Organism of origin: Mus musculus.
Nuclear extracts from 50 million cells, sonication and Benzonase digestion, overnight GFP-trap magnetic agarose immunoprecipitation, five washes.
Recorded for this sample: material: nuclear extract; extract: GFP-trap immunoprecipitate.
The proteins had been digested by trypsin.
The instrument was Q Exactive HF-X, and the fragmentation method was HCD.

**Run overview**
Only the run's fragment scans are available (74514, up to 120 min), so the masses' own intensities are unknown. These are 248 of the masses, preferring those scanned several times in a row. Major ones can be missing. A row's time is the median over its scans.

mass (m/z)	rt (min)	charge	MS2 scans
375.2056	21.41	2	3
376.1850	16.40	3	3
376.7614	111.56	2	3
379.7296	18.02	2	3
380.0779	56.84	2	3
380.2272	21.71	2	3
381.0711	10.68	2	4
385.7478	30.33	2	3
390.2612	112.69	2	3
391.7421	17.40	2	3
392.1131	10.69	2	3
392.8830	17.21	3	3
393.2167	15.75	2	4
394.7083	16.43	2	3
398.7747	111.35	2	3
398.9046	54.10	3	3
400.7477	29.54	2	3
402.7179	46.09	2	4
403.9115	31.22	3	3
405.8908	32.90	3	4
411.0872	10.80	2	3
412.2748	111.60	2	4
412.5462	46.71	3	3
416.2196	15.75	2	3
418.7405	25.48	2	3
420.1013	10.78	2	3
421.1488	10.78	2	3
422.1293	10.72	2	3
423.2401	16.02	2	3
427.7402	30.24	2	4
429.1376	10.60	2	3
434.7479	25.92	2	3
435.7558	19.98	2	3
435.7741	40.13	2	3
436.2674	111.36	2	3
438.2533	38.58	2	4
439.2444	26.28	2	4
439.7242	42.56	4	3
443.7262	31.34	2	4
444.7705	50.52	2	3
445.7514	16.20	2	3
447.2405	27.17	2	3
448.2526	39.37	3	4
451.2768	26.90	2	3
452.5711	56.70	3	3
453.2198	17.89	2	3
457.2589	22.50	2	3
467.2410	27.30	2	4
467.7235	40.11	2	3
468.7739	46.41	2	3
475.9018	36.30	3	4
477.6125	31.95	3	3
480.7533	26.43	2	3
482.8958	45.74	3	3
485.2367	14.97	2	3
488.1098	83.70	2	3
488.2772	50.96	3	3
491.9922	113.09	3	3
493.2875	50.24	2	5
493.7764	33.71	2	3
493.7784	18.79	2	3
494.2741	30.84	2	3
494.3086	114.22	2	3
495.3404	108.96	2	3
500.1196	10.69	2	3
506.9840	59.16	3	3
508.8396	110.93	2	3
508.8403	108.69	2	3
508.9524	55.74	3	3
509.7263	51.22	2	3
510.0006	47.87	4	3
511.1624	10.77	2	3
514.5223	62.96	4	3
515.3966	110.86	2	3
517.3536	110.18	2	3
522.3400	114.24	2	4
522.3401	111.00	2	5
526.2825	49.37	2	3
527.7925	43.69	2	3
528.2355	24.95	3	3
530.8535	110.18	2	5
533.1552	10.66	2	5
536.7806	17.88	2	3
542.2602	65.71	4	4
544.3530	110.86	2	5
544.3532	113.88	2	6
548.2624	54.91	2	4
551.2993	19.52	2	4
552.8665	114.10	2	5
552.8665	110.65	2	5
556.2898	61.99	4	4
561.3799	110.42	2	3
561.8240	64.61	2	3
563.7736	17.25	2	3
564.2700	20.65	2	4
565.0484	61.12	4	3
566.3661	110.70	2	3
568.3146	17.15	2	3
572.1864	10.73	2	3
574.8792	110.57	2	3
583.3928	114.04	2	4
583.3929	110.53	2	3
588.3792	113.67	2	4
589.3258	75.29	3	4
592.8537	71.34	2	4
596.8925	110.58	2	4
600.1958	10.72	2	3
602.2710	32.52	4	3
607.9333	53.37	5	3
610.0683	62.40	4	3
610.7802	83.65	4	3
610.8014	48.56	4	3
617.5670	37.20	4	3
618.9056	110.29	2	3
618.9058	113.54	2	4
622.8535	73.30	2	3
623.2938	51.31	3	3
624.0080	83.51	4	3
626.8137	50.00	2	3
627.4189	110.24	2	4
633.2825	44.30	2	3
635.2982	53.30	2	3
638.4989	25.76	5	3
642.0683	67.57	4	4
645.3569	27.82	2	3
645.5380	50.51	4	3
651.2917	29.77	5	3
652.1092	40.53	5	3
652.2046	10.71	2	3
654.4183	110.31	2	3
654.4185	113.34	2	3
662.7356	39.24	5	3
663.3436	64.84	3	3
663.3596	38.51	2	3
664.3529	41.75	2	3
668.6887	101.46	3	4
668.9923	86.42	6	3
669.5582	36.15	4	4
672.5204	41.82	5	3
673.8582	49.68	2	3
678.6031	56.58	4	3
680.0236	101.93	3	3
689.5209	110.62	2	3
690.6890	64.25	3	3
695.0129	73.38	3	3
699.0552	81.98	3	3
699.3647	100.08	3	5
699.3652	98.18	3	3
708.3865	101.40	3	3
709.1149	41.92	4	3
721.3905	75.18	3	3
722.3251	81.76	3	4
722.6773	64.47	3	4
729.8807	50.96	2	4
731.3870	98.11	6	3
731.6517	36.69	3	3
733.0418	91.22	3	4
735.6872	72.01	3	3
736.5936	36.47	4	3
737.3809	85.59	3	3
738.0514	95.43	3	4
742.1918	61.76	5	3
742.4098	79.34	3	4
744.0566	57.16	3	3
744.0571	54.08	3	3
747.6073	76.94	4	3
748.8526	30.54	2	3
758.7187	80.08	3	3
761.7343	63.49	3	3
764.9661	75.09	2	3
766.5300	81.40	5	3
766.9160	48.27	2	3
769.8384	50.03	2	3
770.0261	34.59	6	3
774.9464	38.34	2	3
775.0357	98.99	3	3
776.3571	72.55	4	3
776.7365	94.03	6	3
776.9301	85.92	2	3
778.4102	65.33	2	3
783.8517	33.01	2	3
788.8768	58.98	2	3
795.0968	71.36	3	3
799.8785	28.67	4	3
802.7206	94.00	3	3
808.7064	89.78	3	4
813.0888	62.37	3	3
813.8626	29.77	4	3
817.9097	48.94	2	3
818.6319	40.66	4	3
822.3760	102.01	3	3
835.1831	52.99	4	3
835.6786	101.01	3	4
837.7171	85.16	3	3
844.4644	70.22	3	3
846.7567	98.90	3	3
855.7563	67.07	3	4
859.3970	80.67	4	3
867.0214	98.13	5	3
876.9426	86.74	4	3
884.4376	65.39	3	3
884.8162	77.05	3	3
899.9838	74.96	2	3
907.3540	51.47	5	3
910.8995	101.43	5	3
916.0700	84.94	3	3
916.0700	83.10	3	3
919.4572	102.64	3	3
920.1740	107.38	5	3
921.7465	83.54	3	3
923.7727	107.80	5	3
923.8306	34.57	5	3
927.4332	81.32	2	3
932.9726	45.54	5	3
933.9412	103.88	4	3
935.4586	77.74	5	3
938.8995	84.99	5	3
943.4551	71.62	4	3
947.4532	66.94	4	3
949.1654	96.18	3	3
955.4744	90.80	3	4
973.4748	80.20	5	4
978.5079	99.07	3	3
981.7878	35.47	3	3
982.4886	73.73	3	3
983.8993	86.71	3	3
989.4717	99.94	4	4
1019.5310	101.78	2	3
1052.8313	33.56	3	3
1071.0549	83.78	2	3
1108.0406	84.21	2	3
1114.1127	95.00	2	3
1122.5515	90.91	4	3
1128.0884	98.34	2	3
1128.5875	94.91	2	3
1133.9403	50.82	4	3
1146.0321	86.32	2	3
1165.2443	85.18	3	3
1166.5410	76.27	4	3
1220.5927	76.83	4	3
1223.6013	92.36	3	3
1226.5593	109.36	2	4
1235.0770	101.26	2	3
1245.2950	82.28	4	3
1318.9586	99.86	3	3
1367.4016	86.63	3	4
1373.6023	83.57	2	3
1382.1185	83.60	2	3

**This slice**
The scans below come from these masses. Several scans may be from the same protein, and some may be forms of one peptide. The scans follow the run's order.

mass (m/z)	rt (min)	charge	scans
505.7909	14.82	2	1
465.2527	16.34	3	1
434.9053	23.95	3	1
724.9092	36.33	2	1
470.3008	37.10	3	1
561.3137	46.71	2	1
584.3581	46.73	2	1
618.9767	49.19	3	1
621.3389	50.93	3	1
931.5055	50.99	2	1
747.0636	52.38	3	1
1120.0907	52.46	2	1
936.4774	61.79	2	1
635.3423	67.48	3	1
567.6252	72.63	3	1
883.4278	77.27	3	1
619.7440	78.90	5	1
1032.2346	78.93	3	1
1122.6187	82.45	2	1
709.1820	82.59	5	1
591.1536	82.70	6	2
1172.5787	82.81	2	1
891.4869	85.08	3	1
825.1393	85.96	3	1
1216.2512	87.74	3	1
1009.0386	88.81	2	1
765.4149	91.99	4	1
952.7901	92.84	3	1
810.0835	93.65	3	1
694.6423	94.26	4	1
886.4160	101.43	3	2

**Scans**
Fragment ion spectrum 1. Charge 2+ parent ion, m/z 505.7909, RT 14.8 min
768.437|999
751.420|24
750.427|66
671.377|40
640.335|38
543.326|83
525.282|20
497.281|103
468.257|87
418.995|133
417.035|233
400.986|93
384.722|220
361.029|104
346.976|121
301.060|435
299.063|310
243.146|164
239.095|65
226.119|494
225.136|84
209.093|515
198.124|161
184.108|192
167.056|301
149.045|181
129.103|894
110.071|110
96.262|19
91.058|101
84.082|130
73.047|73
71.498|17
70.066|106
Ion assignments: y6 (543.33), y8 (768.44), y8^2 (384.72), b2 (243.15), b4 (468.26), b5 (525.28), y1-18 (129.10), b2-18 (225.14), b2-17 (226.12), prec-17^2 (497.28), Imm-P (70.07), Imm-K-17 (84.08)
Peptide call: NKPQGGKGPK (prob. 90%)
Source protein: Pumilio homolog 3 (Pum3, Q8BKS9)

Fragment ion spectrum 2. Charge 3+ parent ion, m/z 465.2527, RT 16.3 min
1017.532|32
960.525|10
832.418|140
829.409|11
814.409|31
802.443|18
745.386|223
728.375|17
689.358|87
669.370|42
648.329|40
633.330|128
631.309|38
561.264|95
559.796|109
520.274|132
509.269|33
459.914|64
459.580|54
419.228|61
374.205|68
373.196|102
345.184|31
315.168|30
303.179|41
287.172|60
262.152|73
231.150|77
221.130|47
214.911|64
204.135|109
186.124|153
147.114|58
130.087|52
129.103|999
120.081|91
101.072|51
Ion assignments: y1 (147.11), y2 (204.14), y4 (419.23), y5 (520.27), y6 (648.33), y7 (745.39), y7^2 (373.20), y8 (832.42), y10 (1017.53), y10^2 (509.27), y11^2 (559.80), y12^2 (633.33), y1-18 (129.10), y1-17 (130.09), y2-18 (186.12), y3-17 (315.17), y6-17 (631.31), y8-18 (814.41), prec-17^3 (459.58), int TGK (287.17), int TGKS (374.21), Imm-Q (101.07), Imm-F (120.08), prec-17^3+i (459.91)
Peptide call: KFTGKSPQTSQGK (prob. 99%)
Source protein: Pumilio homolog 3 (Pum3, Q8BKS9)

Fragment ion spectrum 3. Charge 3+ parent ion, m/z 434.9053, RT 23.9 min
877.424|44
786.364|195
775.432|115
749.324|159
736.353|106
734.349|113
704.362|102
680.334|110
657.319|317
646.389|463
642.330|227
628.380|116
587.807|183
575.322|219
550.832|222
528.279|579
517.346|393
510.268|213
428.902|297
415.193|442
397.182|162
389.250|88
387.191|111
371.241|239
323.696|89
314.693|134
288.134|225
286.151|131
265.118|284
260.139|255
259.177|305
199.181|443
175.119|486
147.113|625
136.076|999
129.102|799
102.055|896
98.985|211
Ion assignments: y1 (147.11), y4 (517.35), y4^2 (259.18), y5 (646.39), y5^2 (323.70), y6 (775.43), b2 (286.15), b3 (415.19), b4 (528.28), b5 (657.32), b6 (786.36), y1-18 (129.10), y5-18 (628.38), y5-18^2 (314.69), b3-18 (397.18), b4-18 (510.27), a1 (102.06), prec-18^3 (428.90), int IRT (371.24)
Peptide call: ERELEEIRTK (prob. 99%)
Source protein: U4/U6.U5 tri-snRNP-associated protein 1 (Sart1, Q9Z315)

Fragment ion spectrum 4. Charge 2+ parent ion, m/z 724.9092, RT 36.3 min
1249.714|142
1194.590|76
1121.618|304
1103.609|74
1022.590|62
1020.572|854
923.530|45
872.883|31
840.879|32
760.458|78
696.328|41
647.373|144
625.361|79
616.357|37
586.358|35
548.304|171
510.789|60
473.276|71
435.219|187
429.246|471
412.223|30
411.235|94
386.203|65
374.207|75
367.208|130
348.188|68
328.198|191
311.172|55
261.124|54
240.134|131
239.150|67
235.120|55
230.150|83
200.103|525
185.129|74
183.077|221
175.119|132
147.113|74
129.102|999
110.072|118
Ion assignments: y1 (147.11), y4 (348.19), y5 (435.22), y6 (548.30), y7 (647.37), y8 (760.46), y10 (1020.57), y10^2 (510.79), y11 (1121.62), y12 (1249.71), y12^2 (625.36), b2 (200.10), b3 (328.20), b4 (429.25), y1-18 (129.10), y11-18 (1103.61), y12-18^2 (616.36), b2-17 (183.08), b3-17 (311.17), b4-18 (411.24), b4-17 (412.22), int KT (230.15), int PY (261.12), int PYI (374.21), int PYIV (473.28), int PYIVL (586.36)
Peptide call: AQKTPYIVLSGSGK (prob. 99%)
Source protein: U4/U6.U5 tri-snRNP-associated protein 1 (Sart1, Q9Z315)

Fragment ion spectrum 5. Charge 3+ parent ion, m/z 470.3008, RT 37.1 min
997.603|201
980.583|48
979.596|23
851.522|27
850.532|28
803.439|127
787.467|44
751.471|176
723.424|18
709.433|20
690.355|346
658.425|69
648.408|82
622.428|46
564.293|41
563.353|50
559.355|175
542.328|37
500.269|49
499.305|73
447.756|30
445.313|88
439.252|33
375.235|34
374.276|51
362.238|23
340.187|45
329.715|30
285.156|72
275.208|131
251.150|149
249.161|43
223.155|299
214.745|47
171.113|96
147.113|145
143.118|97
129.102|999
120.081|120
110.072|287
Ion assignments: y1 (147.11), y2 (275.21), y3 (374.28), y4 (445.31), y5 (559.36), y6 (658.43), y6^2 (329.72), y7 (787.47), y9 (997.60), y9^2 (499.31), y10^2 (563.35), y12^2 (648.41), b2 (171.11), b6 (622.43), b7 (751.47), b8 (850.53), y1-18 (129.10), y5-17 (542.33), y9-18 (979.60), y9-17 (980.58), a2 (143.12), int VNA (285.16), int PLE (340.19), int PLEV (439.25)
Peptide call: LGLKPLEVNAVKK (prob. 99%)
Source protein: U4/U6.U5 tri-snRNP-associated protein 1 (Sart1, Q9Z315)

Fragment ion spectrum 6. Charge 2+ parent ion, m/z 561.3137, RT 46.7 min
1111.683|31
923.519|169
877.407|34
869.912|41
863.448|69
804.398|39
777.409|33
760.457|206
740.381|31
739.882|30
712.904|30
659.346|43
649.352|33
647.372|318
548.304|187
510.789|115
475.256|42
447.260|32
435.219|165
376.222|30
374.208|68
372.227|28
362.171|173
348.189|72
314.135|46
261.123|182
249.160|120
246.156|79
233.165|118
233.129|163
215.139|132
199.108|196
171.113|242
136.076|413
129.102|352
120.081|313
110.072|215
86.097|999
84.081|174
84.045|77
Against scan 4, the neutral mass is about 327.19 Da lighter. Shared peaks include that scan's y4, y5, y6, y7, y8 and y10^2.
Ion assignments: y4 (348.19), y5 (435.22), y6 (548.30), y7 (647.37), y8 (760.46), y9 (923.52), y10^2 (510.79), b2 (199.11), b3 (362.17), b4 (475.26), y1-18 (129.10), a2 (171.11), a4 (447.26), int PY-28 (233.13), int PY (261.12), int PYI (374.21), int YIV (376.22), Imm-K-17 (84.08), Imm-L/I (86.10), Imm-Y (136.08)
Peptide call: TPYIVLSGSGK (prob. 99%)
Source protein: U4/U6.U5 tri-snRNP-associated protein 1 (Sart1, Q9Z315)

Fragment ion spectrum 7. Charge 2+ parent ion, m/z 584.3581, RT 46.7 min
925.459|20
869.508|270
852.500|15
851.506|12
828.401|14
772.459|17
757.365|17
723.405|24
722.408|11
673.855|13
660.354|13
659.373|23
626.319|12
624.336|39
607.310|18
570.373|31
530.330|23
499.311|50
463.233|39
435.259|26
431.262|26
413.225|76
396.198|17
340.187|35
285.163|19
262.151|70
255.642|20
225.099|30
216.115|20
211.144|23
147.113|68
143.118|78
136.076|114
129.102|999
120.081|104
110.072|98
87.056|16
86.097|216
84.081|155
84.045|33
Ion assignments: y1 (147.11), y4 (431.26), y5 (530.33), y6 (659.37), y7 (772.46), y8 (869.51), y8^2 (435.26), y9^2 (499.31), b8 (851.51), y1-18 (129.10), a2 (143.12), int PLE (340.19), int PLEVNA (624.34), Imm-E-18 (84.05), Imm-K-17 (84.08), Imm-L/I (86.10), Imm-N (87.06)
Peptide call: GLKPLEVNAVK (prob. 99%)
Source protein: U4/U6.U5 tri-snRNP-associated protein 1 (Sart1, Q9Z315)

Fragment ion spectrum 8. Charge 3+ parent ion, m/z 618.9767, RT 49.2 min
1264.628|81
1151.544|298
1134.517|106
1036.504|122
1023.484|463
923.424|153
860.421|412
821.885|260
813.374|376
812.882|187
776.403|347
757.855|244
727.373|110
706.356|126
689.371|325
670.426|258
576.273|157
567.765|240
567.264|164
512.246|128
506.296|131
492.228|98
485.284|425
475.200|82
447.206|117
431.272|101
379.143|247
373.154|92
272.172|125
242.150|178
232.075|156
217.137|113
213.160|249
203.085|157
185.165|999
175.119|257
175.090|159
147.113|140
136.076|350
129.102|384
Ion assignments: y1 (147.11), y3 (431.27), y7 (860.42), y8 (1023.48), y8^2 (512.25), y9 (1151.54), y9^2 (576.27), y10 (1264.63), y11^2 (706.36), y12^2 (757.86), y13^2 (821.89), b2 (213.16), y1-18 (129.10), y9-17 (1134.52), y9-17^2 (567.77), y13-18^2 (812.88), y13-17^2 (813.37), a2 (185.17), int QC (232.08), int IQ (242.15), int QCF (379.14), int IQCF (492.23), Imm-Y (136.08)
Peptide call: VIQCFIQYGNEEQRK (prob. 99%)
Source protein: Pumilio homolog 3 (Pum3, Q8BKS9)

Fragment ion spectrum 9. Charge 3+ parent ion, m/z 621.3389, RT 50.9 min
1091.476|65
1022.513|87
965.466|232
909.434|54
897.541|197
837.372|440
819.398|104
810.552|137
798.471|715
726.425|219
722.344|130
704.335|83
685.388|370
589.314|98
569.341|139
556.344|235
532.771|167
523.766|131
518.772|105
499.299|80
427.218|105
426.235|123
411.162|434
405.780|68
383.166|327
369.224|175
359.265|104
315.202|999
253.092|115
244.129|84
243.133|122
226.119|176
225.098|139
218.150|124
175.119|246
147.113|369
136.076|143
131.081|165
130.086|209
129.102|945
Ion assignments: y1 (147.11), y2 (218.15), y3 (315.20), y5 (556.34), y6 (685.39), y7 (798.47), y8 (897.54), y13^2 (726.43), b4 (411.16), b7 (722.34), b8 (837.37), b9 (965.47), b10^2 (532.77), b11^2 (589.31), y1-18 (129.10), y1-17 (130.09), y4-17 (426.24), b7-18 (704.34), b10-18^2 (523.77), a2 (131.08), a4 (383.17), int DH-28 (225.10), int QP (226.12), int LE (243.13), int DK (244.13), int DH (253.09), int PTLD (427.22)
Peptide call: SADHPTLDKVLELQPAK (prob. 99%)
Source protein: Pumilio homolog 3 (Pum3, Q8BKS9)

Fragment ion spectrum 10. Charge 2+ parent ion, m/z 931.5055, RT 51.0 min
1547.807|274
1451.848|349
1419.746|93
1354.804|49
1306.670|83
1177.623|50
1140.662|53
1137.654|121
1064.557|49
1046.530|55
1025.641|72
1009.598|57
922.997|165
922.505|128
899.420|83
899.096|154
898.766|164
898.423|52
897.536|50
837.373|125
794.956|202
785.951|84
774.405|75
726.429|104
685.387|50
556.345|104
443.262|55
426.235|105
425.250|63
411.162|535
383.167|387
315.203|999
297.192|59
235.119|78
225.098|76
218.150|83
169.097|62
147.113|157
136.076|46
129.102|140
The same neutral mass as scan 9, at another charge and at about the same time. Shared peaks include that scan's b8, y1, y2, y3, y5, y6, y8 and y13^2.
Ion assignments: y1 (147.11), y2 (218.15), y3 (315.20), y4 (443.26), y5 (556.35), y6 (685.39), y8 (897.54), y9 (1025.64), y10 (1140.66), y12 (1354.80), y13 (1451.85), y13^2 (726.43), y14^2 (794.96), b4 (411.16), b8 (837.37), b11 (1177.62), b12 (1306.67), b13 (1419.75), b14 (1547.81), b14^2 (774.41), y1-18 (129.10), y3-18 (297.19), y4-18 (425.25), y4-17 (426.24), y14-18^2 (785.95), b10-18 (1046.53), a4 (383.17), prec-18^2 (922.51), prec-17^2 (923.00), int PA (169.10), int HP (235.12)
Peptide call: SADHPTLDKVLELQPAK (prob. 99%)
Source protein: Pumilio homolog 3 (Pum3, Q8BKS9)

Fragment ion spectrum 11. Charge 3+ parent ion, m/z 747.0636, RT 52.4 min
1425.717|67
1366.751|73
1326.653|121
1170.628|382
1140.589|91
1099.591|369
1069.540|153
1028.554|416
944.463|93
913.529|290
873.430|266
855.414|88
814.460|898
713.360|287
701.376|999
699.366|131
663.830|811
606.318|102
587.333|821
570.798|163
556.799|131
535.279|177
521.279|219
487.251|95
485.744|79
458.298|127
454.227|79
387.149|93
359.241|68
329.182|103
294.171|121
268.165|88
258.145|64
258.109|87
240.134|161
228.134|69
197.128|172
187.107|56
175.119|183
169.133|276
Ion assignments: y1 (175.12), y3 (359.24), y5 (587.33), y5^2 (294.17), y6 (701.38), y7 (814.46), y8 (913.53), y9 (1028.55), y10 (1099.59), y11 (1170.63), y13 (1366.75), b2 (258.15), b3 (329.18), b5 (487.25), b8 (873.43), b9^2 (485.74), b10^2 (535.28), b11 (1140.59), b11^2 (570.80), b12^2 (606.32), b13 (1326.65), b13^2 (663.83), b14 (1425.72), b14^2 (713.36), b2-18 (240.13), b8-18 (855.41), int PV-28 (169.13), int PV (197.13), int IN (228.13), int EAG (258.11), int PVA (268.17), int PVAAD (454.23)
Peptide call: KEAGTKEEPVAADVINPMALR (prob. 99%)
Source protein: U4/U6.U5 tri-snRNP-associated protein 1 (Sart1, Q9Z315)

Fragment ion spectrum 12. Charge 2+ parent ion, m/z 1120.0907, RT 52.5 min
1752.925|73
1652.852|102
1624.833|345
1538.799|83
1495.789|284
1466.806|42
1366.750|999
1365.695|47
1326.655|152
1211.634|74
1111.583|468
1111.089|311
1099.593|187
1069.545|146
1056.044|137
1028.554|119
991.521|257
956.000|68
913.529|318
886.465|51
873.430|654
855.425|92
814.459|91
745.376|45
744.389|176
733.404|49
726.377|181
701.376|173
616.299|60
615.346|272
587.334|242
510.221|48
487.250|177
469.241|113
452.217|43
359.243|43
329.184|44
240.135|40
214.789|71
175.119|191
Same neutral mass as scan 11, at another charge and at about the same time. The peaks in common include that scan's y3, y5, y6, y7, y8, y9, y10 and y13.
Ion assignments: y1 (175.12), y3 (359.24), y5 (587.33), y6 (701.38), y7 (814.46), y8 (913.53), y9 (1028.55), y10 (1099.59), y13 (1366.75), y14 (1495.79), y15 (1624.83), y16 (1752.93), y18^2 (956.00), y19^2 (991.52), y20^2 (1056.04), b3 (329.18), b5 (487.25), b6 (615.35), b7 (744.39), b8 (873.43), b10 (1069.55), b12 (1211.63), b13 (1326.66), b15 (1538.80), b16 (1652.85), b2-18 (240.14), b5-18 (469.24), b7-18 (726.38), b8-18 (855.43), prec-18^2 (1111.09), prec-17^2 (1111.58)
Peptide call: KEAGTKEEPVAADVINPMALR (prob. 99%)
Source protein: U4/U6.U5 tri-snRNP-associated protein 1 (Sart1, Q9Z315)

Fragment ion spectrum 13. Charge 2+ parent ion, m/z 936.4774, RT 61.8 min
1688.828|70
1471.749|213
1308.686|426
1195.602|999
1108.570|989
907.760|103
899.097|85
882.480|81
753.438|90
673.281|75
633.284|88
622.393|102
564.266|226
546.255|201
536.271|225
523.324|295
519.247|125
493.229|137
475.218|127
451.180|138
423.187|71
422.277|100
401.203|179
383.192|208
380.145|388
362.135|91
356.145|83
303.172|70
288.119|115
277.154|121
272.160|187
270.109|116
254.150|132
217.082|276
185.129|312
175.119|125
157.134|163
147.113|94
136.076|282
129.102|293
Ion assignments: y1 (147.11), y3 (422.28), y4 (523.32), y5 (622.39), y6 (753.44), y7 (882.48), y9 (1108.57), y10 (1195.60), y11 (1308.69), y12 (1471.75), b2 (185.13), b3 (272.16), b4 (401.20), b5 (564.27), y1-18 (129.10), b3-18 (254.15), b4-18 (383.19), b5-18 (546.26), a2 (157.13), a5 (536.27), int SE (217.08), int ASE-18 (270.11), int YL (277.15), int ASE (288.12), int PEE (356.15), int SEY-18 (362.14), int SEY (380.15), int ASEY (451.18), int SEYL (493.23), Imm-Y (136.08)
Peptide call: LASEYLSPEEMVTFKK (prob. 99%)
Source protein: U4/U6.U5 tri-snRNP-associated protein 1 (Sart1, Q9Z315)

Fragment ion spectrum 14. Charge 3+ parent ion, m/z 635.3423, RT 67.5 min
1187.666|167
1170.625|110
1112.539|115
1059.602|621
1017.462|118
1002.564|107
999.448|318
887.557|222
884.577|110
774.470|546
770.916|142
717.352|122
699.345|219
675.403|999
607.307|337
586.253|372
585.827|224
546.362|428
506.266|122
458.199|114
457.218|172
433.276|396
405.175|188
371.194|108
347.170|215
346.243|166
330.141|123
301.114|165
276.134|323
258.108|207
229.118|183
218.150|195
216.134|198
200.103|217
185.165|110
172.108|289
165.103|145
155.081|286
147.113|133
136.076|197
Ion assignments: y1 (147.11), y2 (218.15), y3 (346.24), y4 (433.28), y5 (546.36), y6 (675.40), y7 (774.47), y8 (887.56), y10 (1059.60), y11 (1187.67), b2 (200.10), b3 (347.17), b6 (717.35), b9 (1017.46), y11-17 (1170.63), y11-17^2 (585.83), y14-17^2 (770.92), b3-17 (330.14), b4-18 (457.22), b4-17 (458.20), b6-18 (699.35), b9-18 (999.45), b10-18 (1112.54), a2 (172.11), int SK (216.13), int DL (229.12), int QE (258.11), int FQ (276.13), int QGD (301.11), int QEL (371.19), int FQE (405.18)
Peptide call: QAFQELQGDLVELSKAK (prob. 99%)
Source protein: Pumilio homolog 3 (Pum3, Q8BKS9)

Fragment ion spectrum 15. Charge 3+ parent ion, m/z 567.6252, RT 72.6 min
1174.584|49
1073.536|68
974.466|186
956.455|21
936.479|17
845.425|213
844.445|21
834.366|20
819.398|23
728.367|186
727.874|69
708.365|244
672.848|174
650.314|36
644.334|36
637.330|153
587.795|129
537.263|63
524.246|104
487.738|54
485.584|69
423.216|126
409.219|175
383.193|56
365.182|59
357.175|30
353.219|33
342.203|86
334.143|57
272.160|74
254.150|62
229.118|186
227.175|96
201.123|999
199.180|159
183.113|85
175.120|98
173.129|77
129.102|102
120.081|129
Ion assignments: y1 (175.12), y3 (409.22), y4 (524.25), y5 (637.33), y6 (708.37), y7 (845.43), y7^2 (423.22), y8 (974.47), y8^2 (487.74), y9 (1073.54), y10 (1174.58), y10^2 (587.80), y11^2 (644.33), y12^2 (672.85), b2 (229.12), b3 (357.18), y8-18 (956.46), y13-18^2 (727.87), y13-17^2 (728.37), a2 (201.12), int GLT-18 (254.15), int GLT (272.16), Imm-F (120.08)
Peptide call: DLQGLTVEHAIDSFR (prob. 99%)
Source protein: U4/U6.U5 tri-snRNP-associated protein 1 (Sart1, Q9Z315)

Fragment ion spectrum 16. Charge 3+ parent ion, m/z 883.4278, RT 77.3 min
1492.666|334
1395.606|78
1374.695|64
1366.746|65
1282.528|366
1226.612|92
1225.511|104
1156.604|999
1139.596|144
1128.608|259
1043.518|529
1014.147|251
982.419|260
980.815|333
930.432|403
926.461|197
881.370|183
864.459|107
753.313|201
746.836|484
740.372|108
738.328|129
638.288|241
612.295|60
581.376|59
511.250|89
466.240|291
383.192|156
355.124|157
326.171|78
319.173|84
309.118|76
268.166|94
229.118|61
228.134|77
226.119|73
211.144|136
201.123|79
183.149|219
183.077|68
Ion assignments: y3 (319.17), y4 (466.24), y6 (638.29), y7 (753.31), y8 (881.37), y9 (982.42), y11 (1225.51), y12 (1282.53), y13 (1395.61), y14 (1492.67), y14^2 (746.84), b2 (229.12), b8 (930.43), b9 (1043.52), b10 (1156.60), b12 (1366.75), y14-17^2 (738.33), a2 (201.12), a10 (1128.61), int LP-28 (183.15), int LP (211.14), int PLG (268.17), int PLGD (383.19), int PLGDQ (511.25), int PLGDQT (612.30)
Peptide call: EVIMRADDLLPLGDQTQDGDFGSR (prob. 99%)
Source protein: U4/U6.U5 tri-snRNP-associated protein 1 (Sart1, Q9Z315)

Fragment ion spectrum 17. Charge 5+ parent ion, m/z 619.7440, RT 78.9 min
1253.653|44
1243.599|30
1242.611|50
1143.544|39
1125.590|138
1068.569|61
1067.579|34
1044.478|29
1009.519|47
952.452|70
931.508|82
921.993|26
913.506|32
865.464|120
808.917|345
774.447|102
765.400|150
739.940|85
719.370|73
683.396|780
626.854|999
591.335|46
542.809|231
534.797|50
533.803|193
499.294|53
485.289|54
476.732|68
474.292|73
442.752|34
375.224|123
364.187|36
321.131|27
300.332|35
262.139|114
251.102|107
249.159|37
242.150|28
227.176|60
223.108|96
Ion assignments: y2 (262.14), y3 (375.22), y4 (474.29), y8 (931.51), y9 (1068.57), y10 (1125.59), y11 (1253.65), y13^2 (765.40), y14^2 (808.92), y15^2 (865.46), b7^2 (442.75), b8^2 (499.29), b9^2 (542.81), b10^2 (591.34), b11^2 (626.85), b12^2 (683.40), b13^2 (739.94), y8-18 (913.51), b9-17 (1067.58), b9-18^2 (533.80), b14-18^2 (774.45), int SY-28 (223.11), int LL (227.18), int LQ (242.15), int SY (251.10), int LSY (364.19)
Peptide call: RRELLESISPALLSYLQGHTQEVVLDK (prob. 99%)
Source protein: Pumilio homolog 3 (Pum3, Q8BKS9)

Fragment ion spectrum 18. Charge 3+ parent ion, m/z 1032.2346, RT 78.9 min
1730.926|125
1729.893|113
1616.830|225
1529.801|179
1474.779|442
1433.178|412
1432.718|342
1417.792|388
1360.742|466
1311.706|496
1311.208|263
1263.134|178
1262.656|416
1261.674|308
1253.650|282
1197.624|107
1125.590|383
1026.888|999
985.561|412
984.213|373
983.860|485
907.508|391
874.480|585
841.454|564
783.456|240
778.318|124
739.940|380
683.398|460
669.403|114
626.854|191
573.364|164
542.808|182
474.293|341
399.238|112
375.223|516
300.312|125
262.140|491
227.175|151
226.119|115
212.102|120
Same neutral mass as scan 17, at another charge and at about the same time. Recurring here: that scan's b11^2, b12^2, b13^2, y2, y3, y4, y10 and y11.
Ion assignments: y2 (262.14), y3 (375.22), y4 (474.29), y5 (573.36), y10 (1125.59), y11 (1253.65), y13 (1529.80), y14 (1616.83), b6^2 (399.24), b9^2 (542.81), b11^2 (626.85), b12^2 (683.40), b13^2 (739.94), b14^2 (783.46), b17^2 (985.56), b22^2 (1261.67), b23^2 (1311.21), b24^2 (1360.74), int LL (227.18), b23^2+i (1311.71)
Peptide call: RRELLESISPALLSYLQGHTQEVVLDK (prob. 99%)
Source protein: Pumilio homolog 3 (Pum3, Q8BKS9)

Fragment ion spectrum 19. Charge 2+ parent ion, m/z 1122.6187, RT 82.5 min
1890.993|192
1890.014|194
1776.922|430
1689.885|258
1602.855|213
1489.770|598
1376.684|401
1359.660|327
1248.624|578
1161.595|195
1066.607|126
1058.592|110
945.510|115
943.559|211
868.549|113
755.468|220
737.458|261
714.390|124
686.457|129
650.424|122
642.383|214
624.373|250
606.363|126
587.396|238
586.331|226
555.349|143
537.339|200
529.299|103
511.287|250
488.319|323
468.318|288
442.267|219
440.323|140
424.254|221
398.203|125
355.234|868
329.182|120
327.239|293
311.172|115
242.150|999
Ion assignments: y4 (488.32), y6 (686.46), y8 (943.56), y9 (1058.59), y10 (1161.60), y11 (1248.62), y12 (1376.68), y13 (1489.77), y14 (1602.86), y15 (1689.89), y16 (1776.92), y17 (1890.01), y17^2 (945.51), b3 (242.15), b4 (355.23), b5 (468.32), b6 (555.35), b7 (642.38), b8 (755.47), b9 (868.55), y12-17 (1359.66), b6-18 (537.34), b7-18 (624.37), b8-18 (737.46), b11-17 (1066.61), a4 (327.24), a5 (440.32), int LQS-18 (311.17), int LQS (329.18), int SLLQ (442.27)
Peptide call: GAIILSSLLQSCDQEVVNKVK (prob. 99%)
Source protein: Pumilio homolog 3 (Pum3, Q8BKS9)

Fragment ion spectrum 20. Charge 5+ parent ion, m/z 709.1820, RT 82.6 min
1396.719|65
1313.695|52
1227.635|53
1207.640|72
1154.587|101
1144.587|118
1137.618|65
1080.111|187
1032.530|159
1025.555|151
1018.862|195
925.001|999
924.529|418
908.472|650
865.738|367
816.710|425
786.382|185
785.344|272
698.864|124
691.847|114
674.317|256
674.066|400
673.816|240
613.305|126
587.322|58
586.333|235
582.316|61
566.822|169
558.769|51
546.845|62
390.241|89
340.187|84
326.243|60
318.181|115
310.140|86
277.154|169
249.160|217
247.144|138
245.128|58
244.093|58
Ion assignments: y6 (613.31), y8 (785.34), y11 (1154.59), y13 (1396.72), y13^2 (698.86), y17^2 (925.00), b3 (326.24), int PEL (340.19), int LLY (390.24), int PELIE (582.32)
Peptide call: VLLYLMSPRDPAHTVPELIELLQKGDGNAHSK (prob. 60%)
Source protein: Pumilio homolog 3 (Pum3, Q8BKS9), if the peptide is right

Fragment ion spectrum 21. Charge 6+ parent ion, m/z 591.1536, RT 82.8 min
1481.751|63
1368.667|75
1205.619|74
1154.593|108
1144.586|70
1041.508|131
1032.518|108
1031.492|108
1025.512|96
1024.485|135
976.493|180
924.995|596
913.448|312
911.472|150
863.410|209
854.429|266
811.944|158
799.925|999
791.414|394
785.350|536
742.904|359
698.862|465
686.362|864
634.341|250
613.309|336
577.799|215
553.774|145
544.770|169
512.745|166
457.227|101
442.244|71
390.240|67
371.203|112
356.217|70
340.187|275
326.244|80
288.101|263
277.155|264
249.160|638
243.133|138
Ion assignments: y3 (371.20), y4 (442.24), y6 (613.31), y8 (785.35), y9 (913.45), y9^2 (457.23), y10 (1041.51), y11 (1154.59), y11^2 (577.80), y12^2 (634.34), y13^2 (698.86), y15^2 (811.94), y17^2 (925.00), b3 (326.24), y10-17 (1024.49), y10-17^2 (512.75), int PEL (340.19), int ELI (356.22), int LLY (390.24)
Peptide call: VLLYLMSPRDPAHTVPELIELLQKGDGNAHSK (prob. 90%)
Source protein: Pumilio homolog 3 (Pum3, Q8BKS9)

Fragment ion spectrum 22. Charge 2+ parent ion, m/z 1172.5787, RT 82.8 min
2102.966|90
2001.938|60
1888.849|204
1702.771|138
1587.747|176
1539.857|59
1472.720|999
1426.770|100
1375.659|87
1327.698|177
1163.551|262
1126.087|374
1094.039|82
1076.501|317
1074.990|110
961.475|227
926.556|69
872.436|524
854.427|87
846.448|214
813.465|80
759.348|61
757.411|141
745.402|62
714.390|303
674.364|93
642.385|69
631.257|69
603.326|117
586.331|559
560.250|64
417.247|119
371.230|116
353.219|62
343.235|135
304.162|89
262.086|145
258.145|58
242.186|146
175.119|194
Ion assignments: y1 (175.12), y2 (304.16), y3 (417.25), y4 (603.33), y5 (674.36), y6 (745.40), y7 (846.45), y8 (961.48), y9 (1076.50), y11 (1375.66), y12 (1472.72), y13 (1587.75), y14 (1702.77), y16 (1888.85), y17 (2001.94), y18 (2102.97), b2 (242.19), b3 (343.24), b6 (642.39), b7 (757.41), b8 (872.44), b8-18 (854.43)
Peptide call: IKTLGEDDPWLDDTAAWIER (prob. 99%)
Source protein: U4/U6.U5 tri-snRNP-associated protein 1 (Sart1, Q9Z315)

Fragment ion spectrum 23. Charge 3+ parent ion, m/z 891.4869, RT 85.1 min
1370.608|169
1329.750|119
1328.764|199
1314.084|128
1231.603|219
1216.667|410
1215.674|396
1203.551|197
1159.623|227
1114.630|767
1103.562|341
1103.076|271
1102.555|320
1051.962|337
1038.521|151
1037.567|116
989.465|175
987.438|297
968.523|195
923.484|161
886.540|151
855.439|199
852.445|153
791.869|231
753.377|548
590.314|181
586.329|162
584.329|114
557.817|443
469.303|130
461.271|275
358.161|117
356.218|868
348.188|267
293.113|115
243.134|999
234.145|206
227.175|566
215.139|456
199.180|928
Ion assignments: y8 (886.54), y10 (1114.63), y10^2 (557.82), y11 (1215.67), y12 (1328.76), b2 (243.13), b3 (356.22), b4 (469.30), b9 (1103.56), b10 (1231.60), a2 (215.14), y11+i (1216.67)
Peptide call: LELIMDEMKQILTPMAQKEAVIK (prob. 90%)
Source protein: Pumilio homolog 3 (Pum3, Q8BKS9)
Further peaks fit a co-eluting peptide: LLEIDLKNGYGFVEFEDSRDADDAVYELNSK/4 at m/z 891.93, with b2 (227.18), y2 (234.15), y3 (348.19), y4 (461.27), b5 (584.33), y5 (590.31), y6 (753.38), y7 (852.45), y8 (923.48)

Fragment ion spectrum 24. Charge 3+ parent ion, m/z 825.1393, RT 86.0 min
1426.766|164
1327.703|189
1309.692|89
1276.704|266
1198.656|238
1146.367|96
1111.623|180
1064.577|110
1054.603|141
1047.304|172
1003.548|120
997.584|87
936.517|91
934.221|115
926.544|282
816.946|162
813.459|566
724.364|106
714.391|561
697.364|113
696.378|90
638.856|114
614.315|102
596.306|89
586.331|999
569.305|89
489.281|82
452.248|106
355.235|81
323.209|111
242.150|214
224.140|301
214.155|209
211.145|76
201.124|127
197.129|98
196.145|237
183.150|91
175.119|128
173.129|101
Ion assignments: y11 (1276.70), y11^2 (638.86), y18^2 (1003.55), b2 (242.15), b3 (355.24), b2-18 (224.14), a2 (214.16)
Peptide call: QIIISEIISSLPSIVNDKYGRK (prob. 60%)
Source protein: Pumilio homolog 3 (Pum3, Q8BKS9), if the peptide is right

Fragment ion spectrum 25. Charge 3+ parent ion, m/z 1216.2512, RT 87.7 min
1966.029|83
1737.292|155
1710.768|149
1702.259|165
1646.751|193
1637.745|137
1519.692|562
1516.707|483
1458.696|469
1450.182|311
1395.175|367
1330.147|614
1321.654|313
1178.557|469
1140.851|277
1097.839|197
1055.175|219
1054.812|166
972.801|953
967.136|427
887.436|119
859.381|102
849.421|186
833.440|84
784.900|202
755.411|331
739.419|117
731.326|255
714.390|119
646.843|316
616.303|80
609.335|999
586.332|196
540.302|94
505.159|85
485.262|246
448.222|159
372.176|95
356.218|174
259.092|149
Ion assignments: y5 (609.34), y10^2 (646.84), y12^2 (784.90), y13^2 (849.42), y19^2 (1178.56), y22^2 (1330.15), y24^2 (1458.70), y27^3 (1097.84), y28^2 (1710.77), y28^3 (1140.85), b3 (356.22), b4 (485.26), b5 (616.30), b6 (731.33), b7 (859.38), b25^2 (1519.69), y22-17^2 (1321.65), y24-17^2 (1450.18), y27-17^2 (1637.75), y28-17^2 (1702.26), int EE (259.09), int LEE (372.18), int EEMD (505.16)
Peptide call: LLEEMDQEFGVSTLVEEEFEQRRQDLYSAR (prob. 90%)
Source protein: U4/U6.U5 tri-snRNP-associated protein 1 (Sart1, Q9Z315)

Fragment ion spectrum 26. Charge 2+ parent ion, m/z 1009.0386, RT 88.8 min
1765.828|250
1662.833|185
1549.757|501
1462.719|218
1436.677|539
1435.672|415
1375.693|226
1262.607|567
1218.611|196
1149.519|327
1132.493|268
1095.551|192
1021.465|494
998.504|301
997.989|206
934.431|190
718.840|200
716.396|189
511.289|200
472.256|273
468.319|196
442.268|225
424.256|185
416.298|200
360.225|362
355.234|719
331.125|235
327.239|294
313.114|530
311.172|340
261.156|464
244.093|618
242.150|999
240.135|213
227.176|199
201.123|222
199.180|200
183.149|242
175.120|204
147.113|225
Relative to scan 19, this peptide measures about 227.16 Da lighter. The peaks in common include scan 19's b3, b4 and b5. Shifted by that mass: scan 19's y4 to 261.16 (y2 here), y8 to 716.40 (y6 here), y10 to 934.43 (y8 here), y11 to 1021.47 (y9 here), y12 to 1149.52 (y10 here).
Ion assignments: y1 (147.11), y2 (261.16), y3 (360.23), y6 (716.40), y8 (934.43), y9 (1021.47), y10 (1149.52), y11 (1262.61), y12 (1375.69), y13 (1462.72), y14 (1549.76), y15 (1662.83), b3 (242.15), b4 (355.23), b5 (468.32), y4-17 (442.27), y10-17 (1132.49), a4 (327.24), int II-28 (199.18), int LS (201.12), int II (227.18), int DQ (244.09)
Peptide call: GAIILSSLLQSCDQEVVNK (prob. 99%)
Source protein: Pumilio homolog 3 (Pum3, Q8BKS9)

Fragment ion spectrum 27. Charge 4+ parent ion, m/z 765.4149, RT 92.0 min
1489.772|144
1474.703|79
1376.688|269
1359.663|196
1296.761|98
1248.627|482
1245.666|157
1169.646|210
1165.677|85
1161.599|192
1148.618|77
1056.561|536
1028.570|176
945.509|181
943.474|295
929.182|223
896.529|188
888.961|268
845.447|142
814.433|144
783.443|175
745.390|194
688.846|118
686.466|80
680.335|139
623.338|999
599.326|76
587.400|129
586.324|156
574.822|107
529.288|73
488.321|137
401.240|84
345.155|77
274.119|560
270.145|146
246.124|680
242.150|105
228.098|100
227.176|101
Against scan 19, the neutral mass is about 814.41 Da heavier. Shared peaks include that scan's y4, y10, y11, y12, y13 and y17^2. Moved by the same mass: scan 19's b3 to 1056.56 (b10 here), b4 to 1169.65 (b11 here).
Ion assignments: y4 (488.32), y10 (1161.60), y11 (1248.63), y12 (1376.69), y12^2 (688.85), y13 (1489.77), y13^2 (745.39), y15^2 (845.45), y16^2 (888.96), y17^2 (945.51), y26^3 (929.18), b2 (274.12), b3 (345.16), b9 (943.47), b10 (1056.56), b11 (1169.65), y12-17 (1359.66), y12-17^2 (680.34), a2 (246.12), a10 (1028.57), int II (227.18), int LQ (242.15), int ILSS (401.24)
Peptide call: SWASINRGAIILSSLLQSCDQEVVNKVK (prob. 90%)
Source protein: Pumilio homolog 3 (Pum3, Q8BKS9)

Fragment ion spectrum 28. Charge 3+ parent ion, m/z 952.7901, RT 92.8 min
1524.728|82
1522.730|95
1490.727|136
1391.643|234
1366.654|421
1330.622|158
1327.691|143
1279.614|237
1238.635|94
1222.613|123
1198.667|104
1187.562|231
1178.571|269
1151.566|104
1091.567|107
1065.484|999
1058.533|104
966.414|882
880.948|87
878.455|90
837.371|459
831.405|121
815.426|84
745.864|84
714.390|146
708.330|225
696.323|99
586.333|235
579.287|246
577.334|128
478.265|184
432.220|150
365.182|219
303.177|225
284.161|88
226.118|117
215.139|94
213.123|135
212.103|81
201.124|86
Ion assignments: y2 (303.18), y3 (432.22), y4 (579.29), y5 (708.33), y6 (837.37), y7 (966.41), y8 (1065.48), y9 (1178.57), y10 (1279.61), y11 (1366.65), y13 (1522.73), b7 (815.43), b9 (1058.53), b10 (1187.56), b12 (1391.64), b12^2 (696.32), b13 (1490.73), b13^2 (745.86), int TL (215.14)
Peptide call: AKLLEEMDQEFGVSTLVEEEFEQR (prob. 99%)
Source protein: U4/U6.U5 tri-snRNP-associated protein 1 (Sart1, Q9Z315)

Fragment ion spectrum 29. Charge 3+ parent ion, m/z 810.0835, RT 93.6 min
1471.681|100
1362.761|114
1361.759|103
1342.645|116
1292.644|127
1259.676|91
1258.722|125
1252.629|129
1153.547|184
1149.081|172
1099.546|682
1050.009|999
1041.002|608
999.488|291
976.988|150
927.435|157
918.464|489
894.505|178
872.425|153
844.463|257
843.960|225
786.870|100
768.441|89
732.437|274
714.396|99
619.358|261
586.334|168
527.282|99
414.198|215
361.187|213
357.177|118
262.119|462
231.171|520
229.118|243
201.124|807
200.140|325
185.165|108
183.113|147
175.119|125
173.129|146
Ion assignments: y2 (231.17), b2 (229.12), b3 (357.18), b4 (414.20), b5 (527.28), b12 (1292.64), b18^2 (999.49), b19^2 (1050.01), b20^2 (1099.55), b21^2 (1149.08), b19-18^2 (1041.00), a2 (201.12)
Peptide call: DLQGLTVEHAIDSFREGETVVL (prob. 90%)
Source protein: U4/U6.U5 tri-snRNP-associated protein 1 (Sart1, Q9Z315)

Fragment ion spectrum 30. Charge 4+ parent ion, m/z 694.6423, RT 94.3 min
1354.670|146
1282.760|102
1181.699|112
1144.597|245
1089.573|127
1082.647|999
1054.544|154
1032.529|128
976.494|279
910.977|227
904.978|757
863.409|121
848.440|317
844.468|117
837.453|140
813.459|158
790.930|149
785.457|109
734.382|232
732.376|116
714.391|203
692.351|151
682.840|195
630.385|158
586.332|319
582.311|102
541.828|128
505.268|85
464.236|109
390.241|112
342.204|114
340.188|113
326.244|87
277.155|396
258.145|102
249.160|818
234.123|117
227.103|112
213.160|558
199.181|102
Ion assignments: y5 (630.39), y9 (1082.65), y9^2 (541.83), y11 (1282.76), b2 (213.16), b3 (326.24), y2-17 (258.15), y14-18^2 (785.46), int PEL (340.19), int LLY (390.24), int PELIE (582.31)
Peptide call: VLLYLMSPRDPAHTVPELIELLQK (prob. 90%)
Source protein: Pumilio homolog 3 (Pum3, Q8BKS9)

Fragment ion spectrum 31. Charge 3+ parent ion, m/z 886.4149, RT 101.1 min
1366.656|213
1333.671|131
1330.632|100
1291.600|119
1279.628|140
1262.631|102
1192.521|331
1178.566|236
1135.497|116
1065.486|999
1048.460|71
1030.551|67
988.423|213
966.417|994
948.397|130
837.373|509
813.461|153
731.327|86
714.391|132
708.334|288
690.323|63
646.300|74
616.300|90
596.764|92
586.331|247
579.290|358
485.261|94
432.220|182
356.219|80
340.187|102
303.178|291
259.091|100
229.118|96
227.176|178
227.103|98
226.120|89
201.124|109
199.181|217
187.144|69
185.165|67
Compared with scan 28, the neutral mass is about 199.13 Da lighter. The peaks in common include that scan's y4, y5, y6, y7, y8, y9, y10 and y11. Moved by the same mass: that scan's b7 to 616.30 (b5 here), b10 to 988.42 (b8 here), b12 to 1192.52 (b10 here), b13 to 1291.60 (b11 here).
Ion assignments: y2 (303.18), y3 (432.22), y4 (579.29), y5 (708.33), y6 (837.37), y7 (966.42), y8 (1065.49), y9 (1178.57), y10 (1279.63), y11 (1366.66), b2 (227.18), b3 (356.22), b4 (485.26), b5 (616.30), b6 (731.33), b8 (988.42), b9 (1135.50), b10 (1192.52), b11 (1291.60), y5-18 (690.32), y7-18 (948.40), y8-17 (1048.46), a2 (199.18), int VE-28 (201.12), int VE (229.12), int EE (259.09)
Peptide call: LLEEMDQEFGVSTLVEEEFEQR (prob. 99%)
Source protein: U4/U6.U5 tri-snRNP-associated protein 1 (Sart1, Q9Z315)

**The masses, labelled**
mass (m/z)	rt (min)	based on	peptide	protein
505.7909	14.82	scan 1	NKPQGGKGPK	Pum3
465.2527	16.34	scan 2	KFTGKSPQTSQGK	Pum3
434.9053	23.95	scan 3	ERELEEIRTK	Sart1
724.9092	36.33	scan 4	AQKTPYIVLSGSGK	Sart1
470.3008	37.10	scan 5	LGLKPLEVNAVKK	Sart1
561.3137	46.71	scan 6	TPYIVLSGSGK	Sart1
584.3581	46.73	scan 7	GLKPLEVNAVK	Sart1
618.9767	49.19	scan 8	VIQCFIQYGNEEQRK	Pum3
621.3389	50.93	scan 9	SADHPTLDKVLELQPAK	Pum3
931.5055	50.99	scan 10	SADHPTLDKVLELQPAK	Pum3
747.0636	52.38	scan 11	KEAGTKEEPVAADVINPMALR	Sart1
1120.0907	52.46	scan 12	KEAGTKEEPVAADVINPMALR	Sart1
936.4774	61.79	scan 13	LASEYLSPEEMVTFKK	Sart1
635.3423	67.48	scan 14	QAFQELQGDLVELSKAK	Pum3
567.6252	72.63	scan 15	DLQGLTVEHAIDSFR	Sart1
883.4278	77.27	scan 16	EVIMRADDLLPLGDQTQDGDFGSR	Sart1
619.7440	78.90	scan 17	RRELLESISPALLSYLQGHTQEVVLDK	Pum3
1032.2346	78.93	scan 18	RRELLESISPALLSYLQGHTQEVVLDK	Pum3
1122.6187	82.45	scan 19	GAIILSSLLQSCDQEVVNKVK	Pum3
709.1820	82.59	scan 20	VLLYLMSPRDPAHTVPELIELLQKGDGNAHSK (uncertain)	Pum3, if the peptide is right
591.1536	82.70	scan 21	VLLYLMSPRDPAHTVPELIELLQKGDGNAHSK	Pum3
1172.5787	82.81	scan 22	IKTLGEDDPWLDDTAAWIER	Sart1
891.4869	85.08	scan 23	LELIMDEMKQILTPMAQKEAVIK	Pum3
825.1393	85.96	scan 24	QIIISEIISSLPSIVNDKYGRK (uncertain)	Pum3, if the peptide is right
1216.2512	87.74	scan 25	LLEEMDQEFGVSTLVEEEFEQRRQDLYSAR	Sart1
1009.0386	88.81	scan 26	GAIILSSLLQSCDQEVVNK	Pum3
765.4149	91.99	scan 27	SWASINRGAIILSSLLQSCDQEVVNKVK	Pum3
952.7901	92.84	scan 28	AKLLEEMDQEFGVSTLVEEEFEQR	Sart1
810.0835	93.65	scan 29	DLQGLTVEHAIDSFREGETVVL	Sart1
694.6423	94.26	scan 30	VLLYLMSPRDPAHTVPELIELLQK	Pum3
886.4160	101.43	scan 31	LLEEMDQEFGVSTLVEEEFEQR	Sart1

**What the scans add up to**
- Scans 1, 2, 8, 9, 10, 14, 17, 18, 19, 21, 23, 26, 27 and 30: 12 peptides of Pumilio homolog 3 (Pum3, Q8BKS9). These scans cover residues 8-20, 69-78, 181-212, 284-323, 440-471, 478-504 and 591-618 of its 647 residues. Scans 20 and 24 may belong here too.
- Scans 3, 4, 5, 6, 7, 11, 12, 13, 15, 16, 22, 25, 28, 29 and 31: 14 peptides of U4/U6.U5 tri-snRNP-associated protein 1 (Sart1, Q9Z315). These scans cover residues 130-162, 187-206, 221-274, 362-371, 386-401, 415-438 and 784-797 of its 806 residues.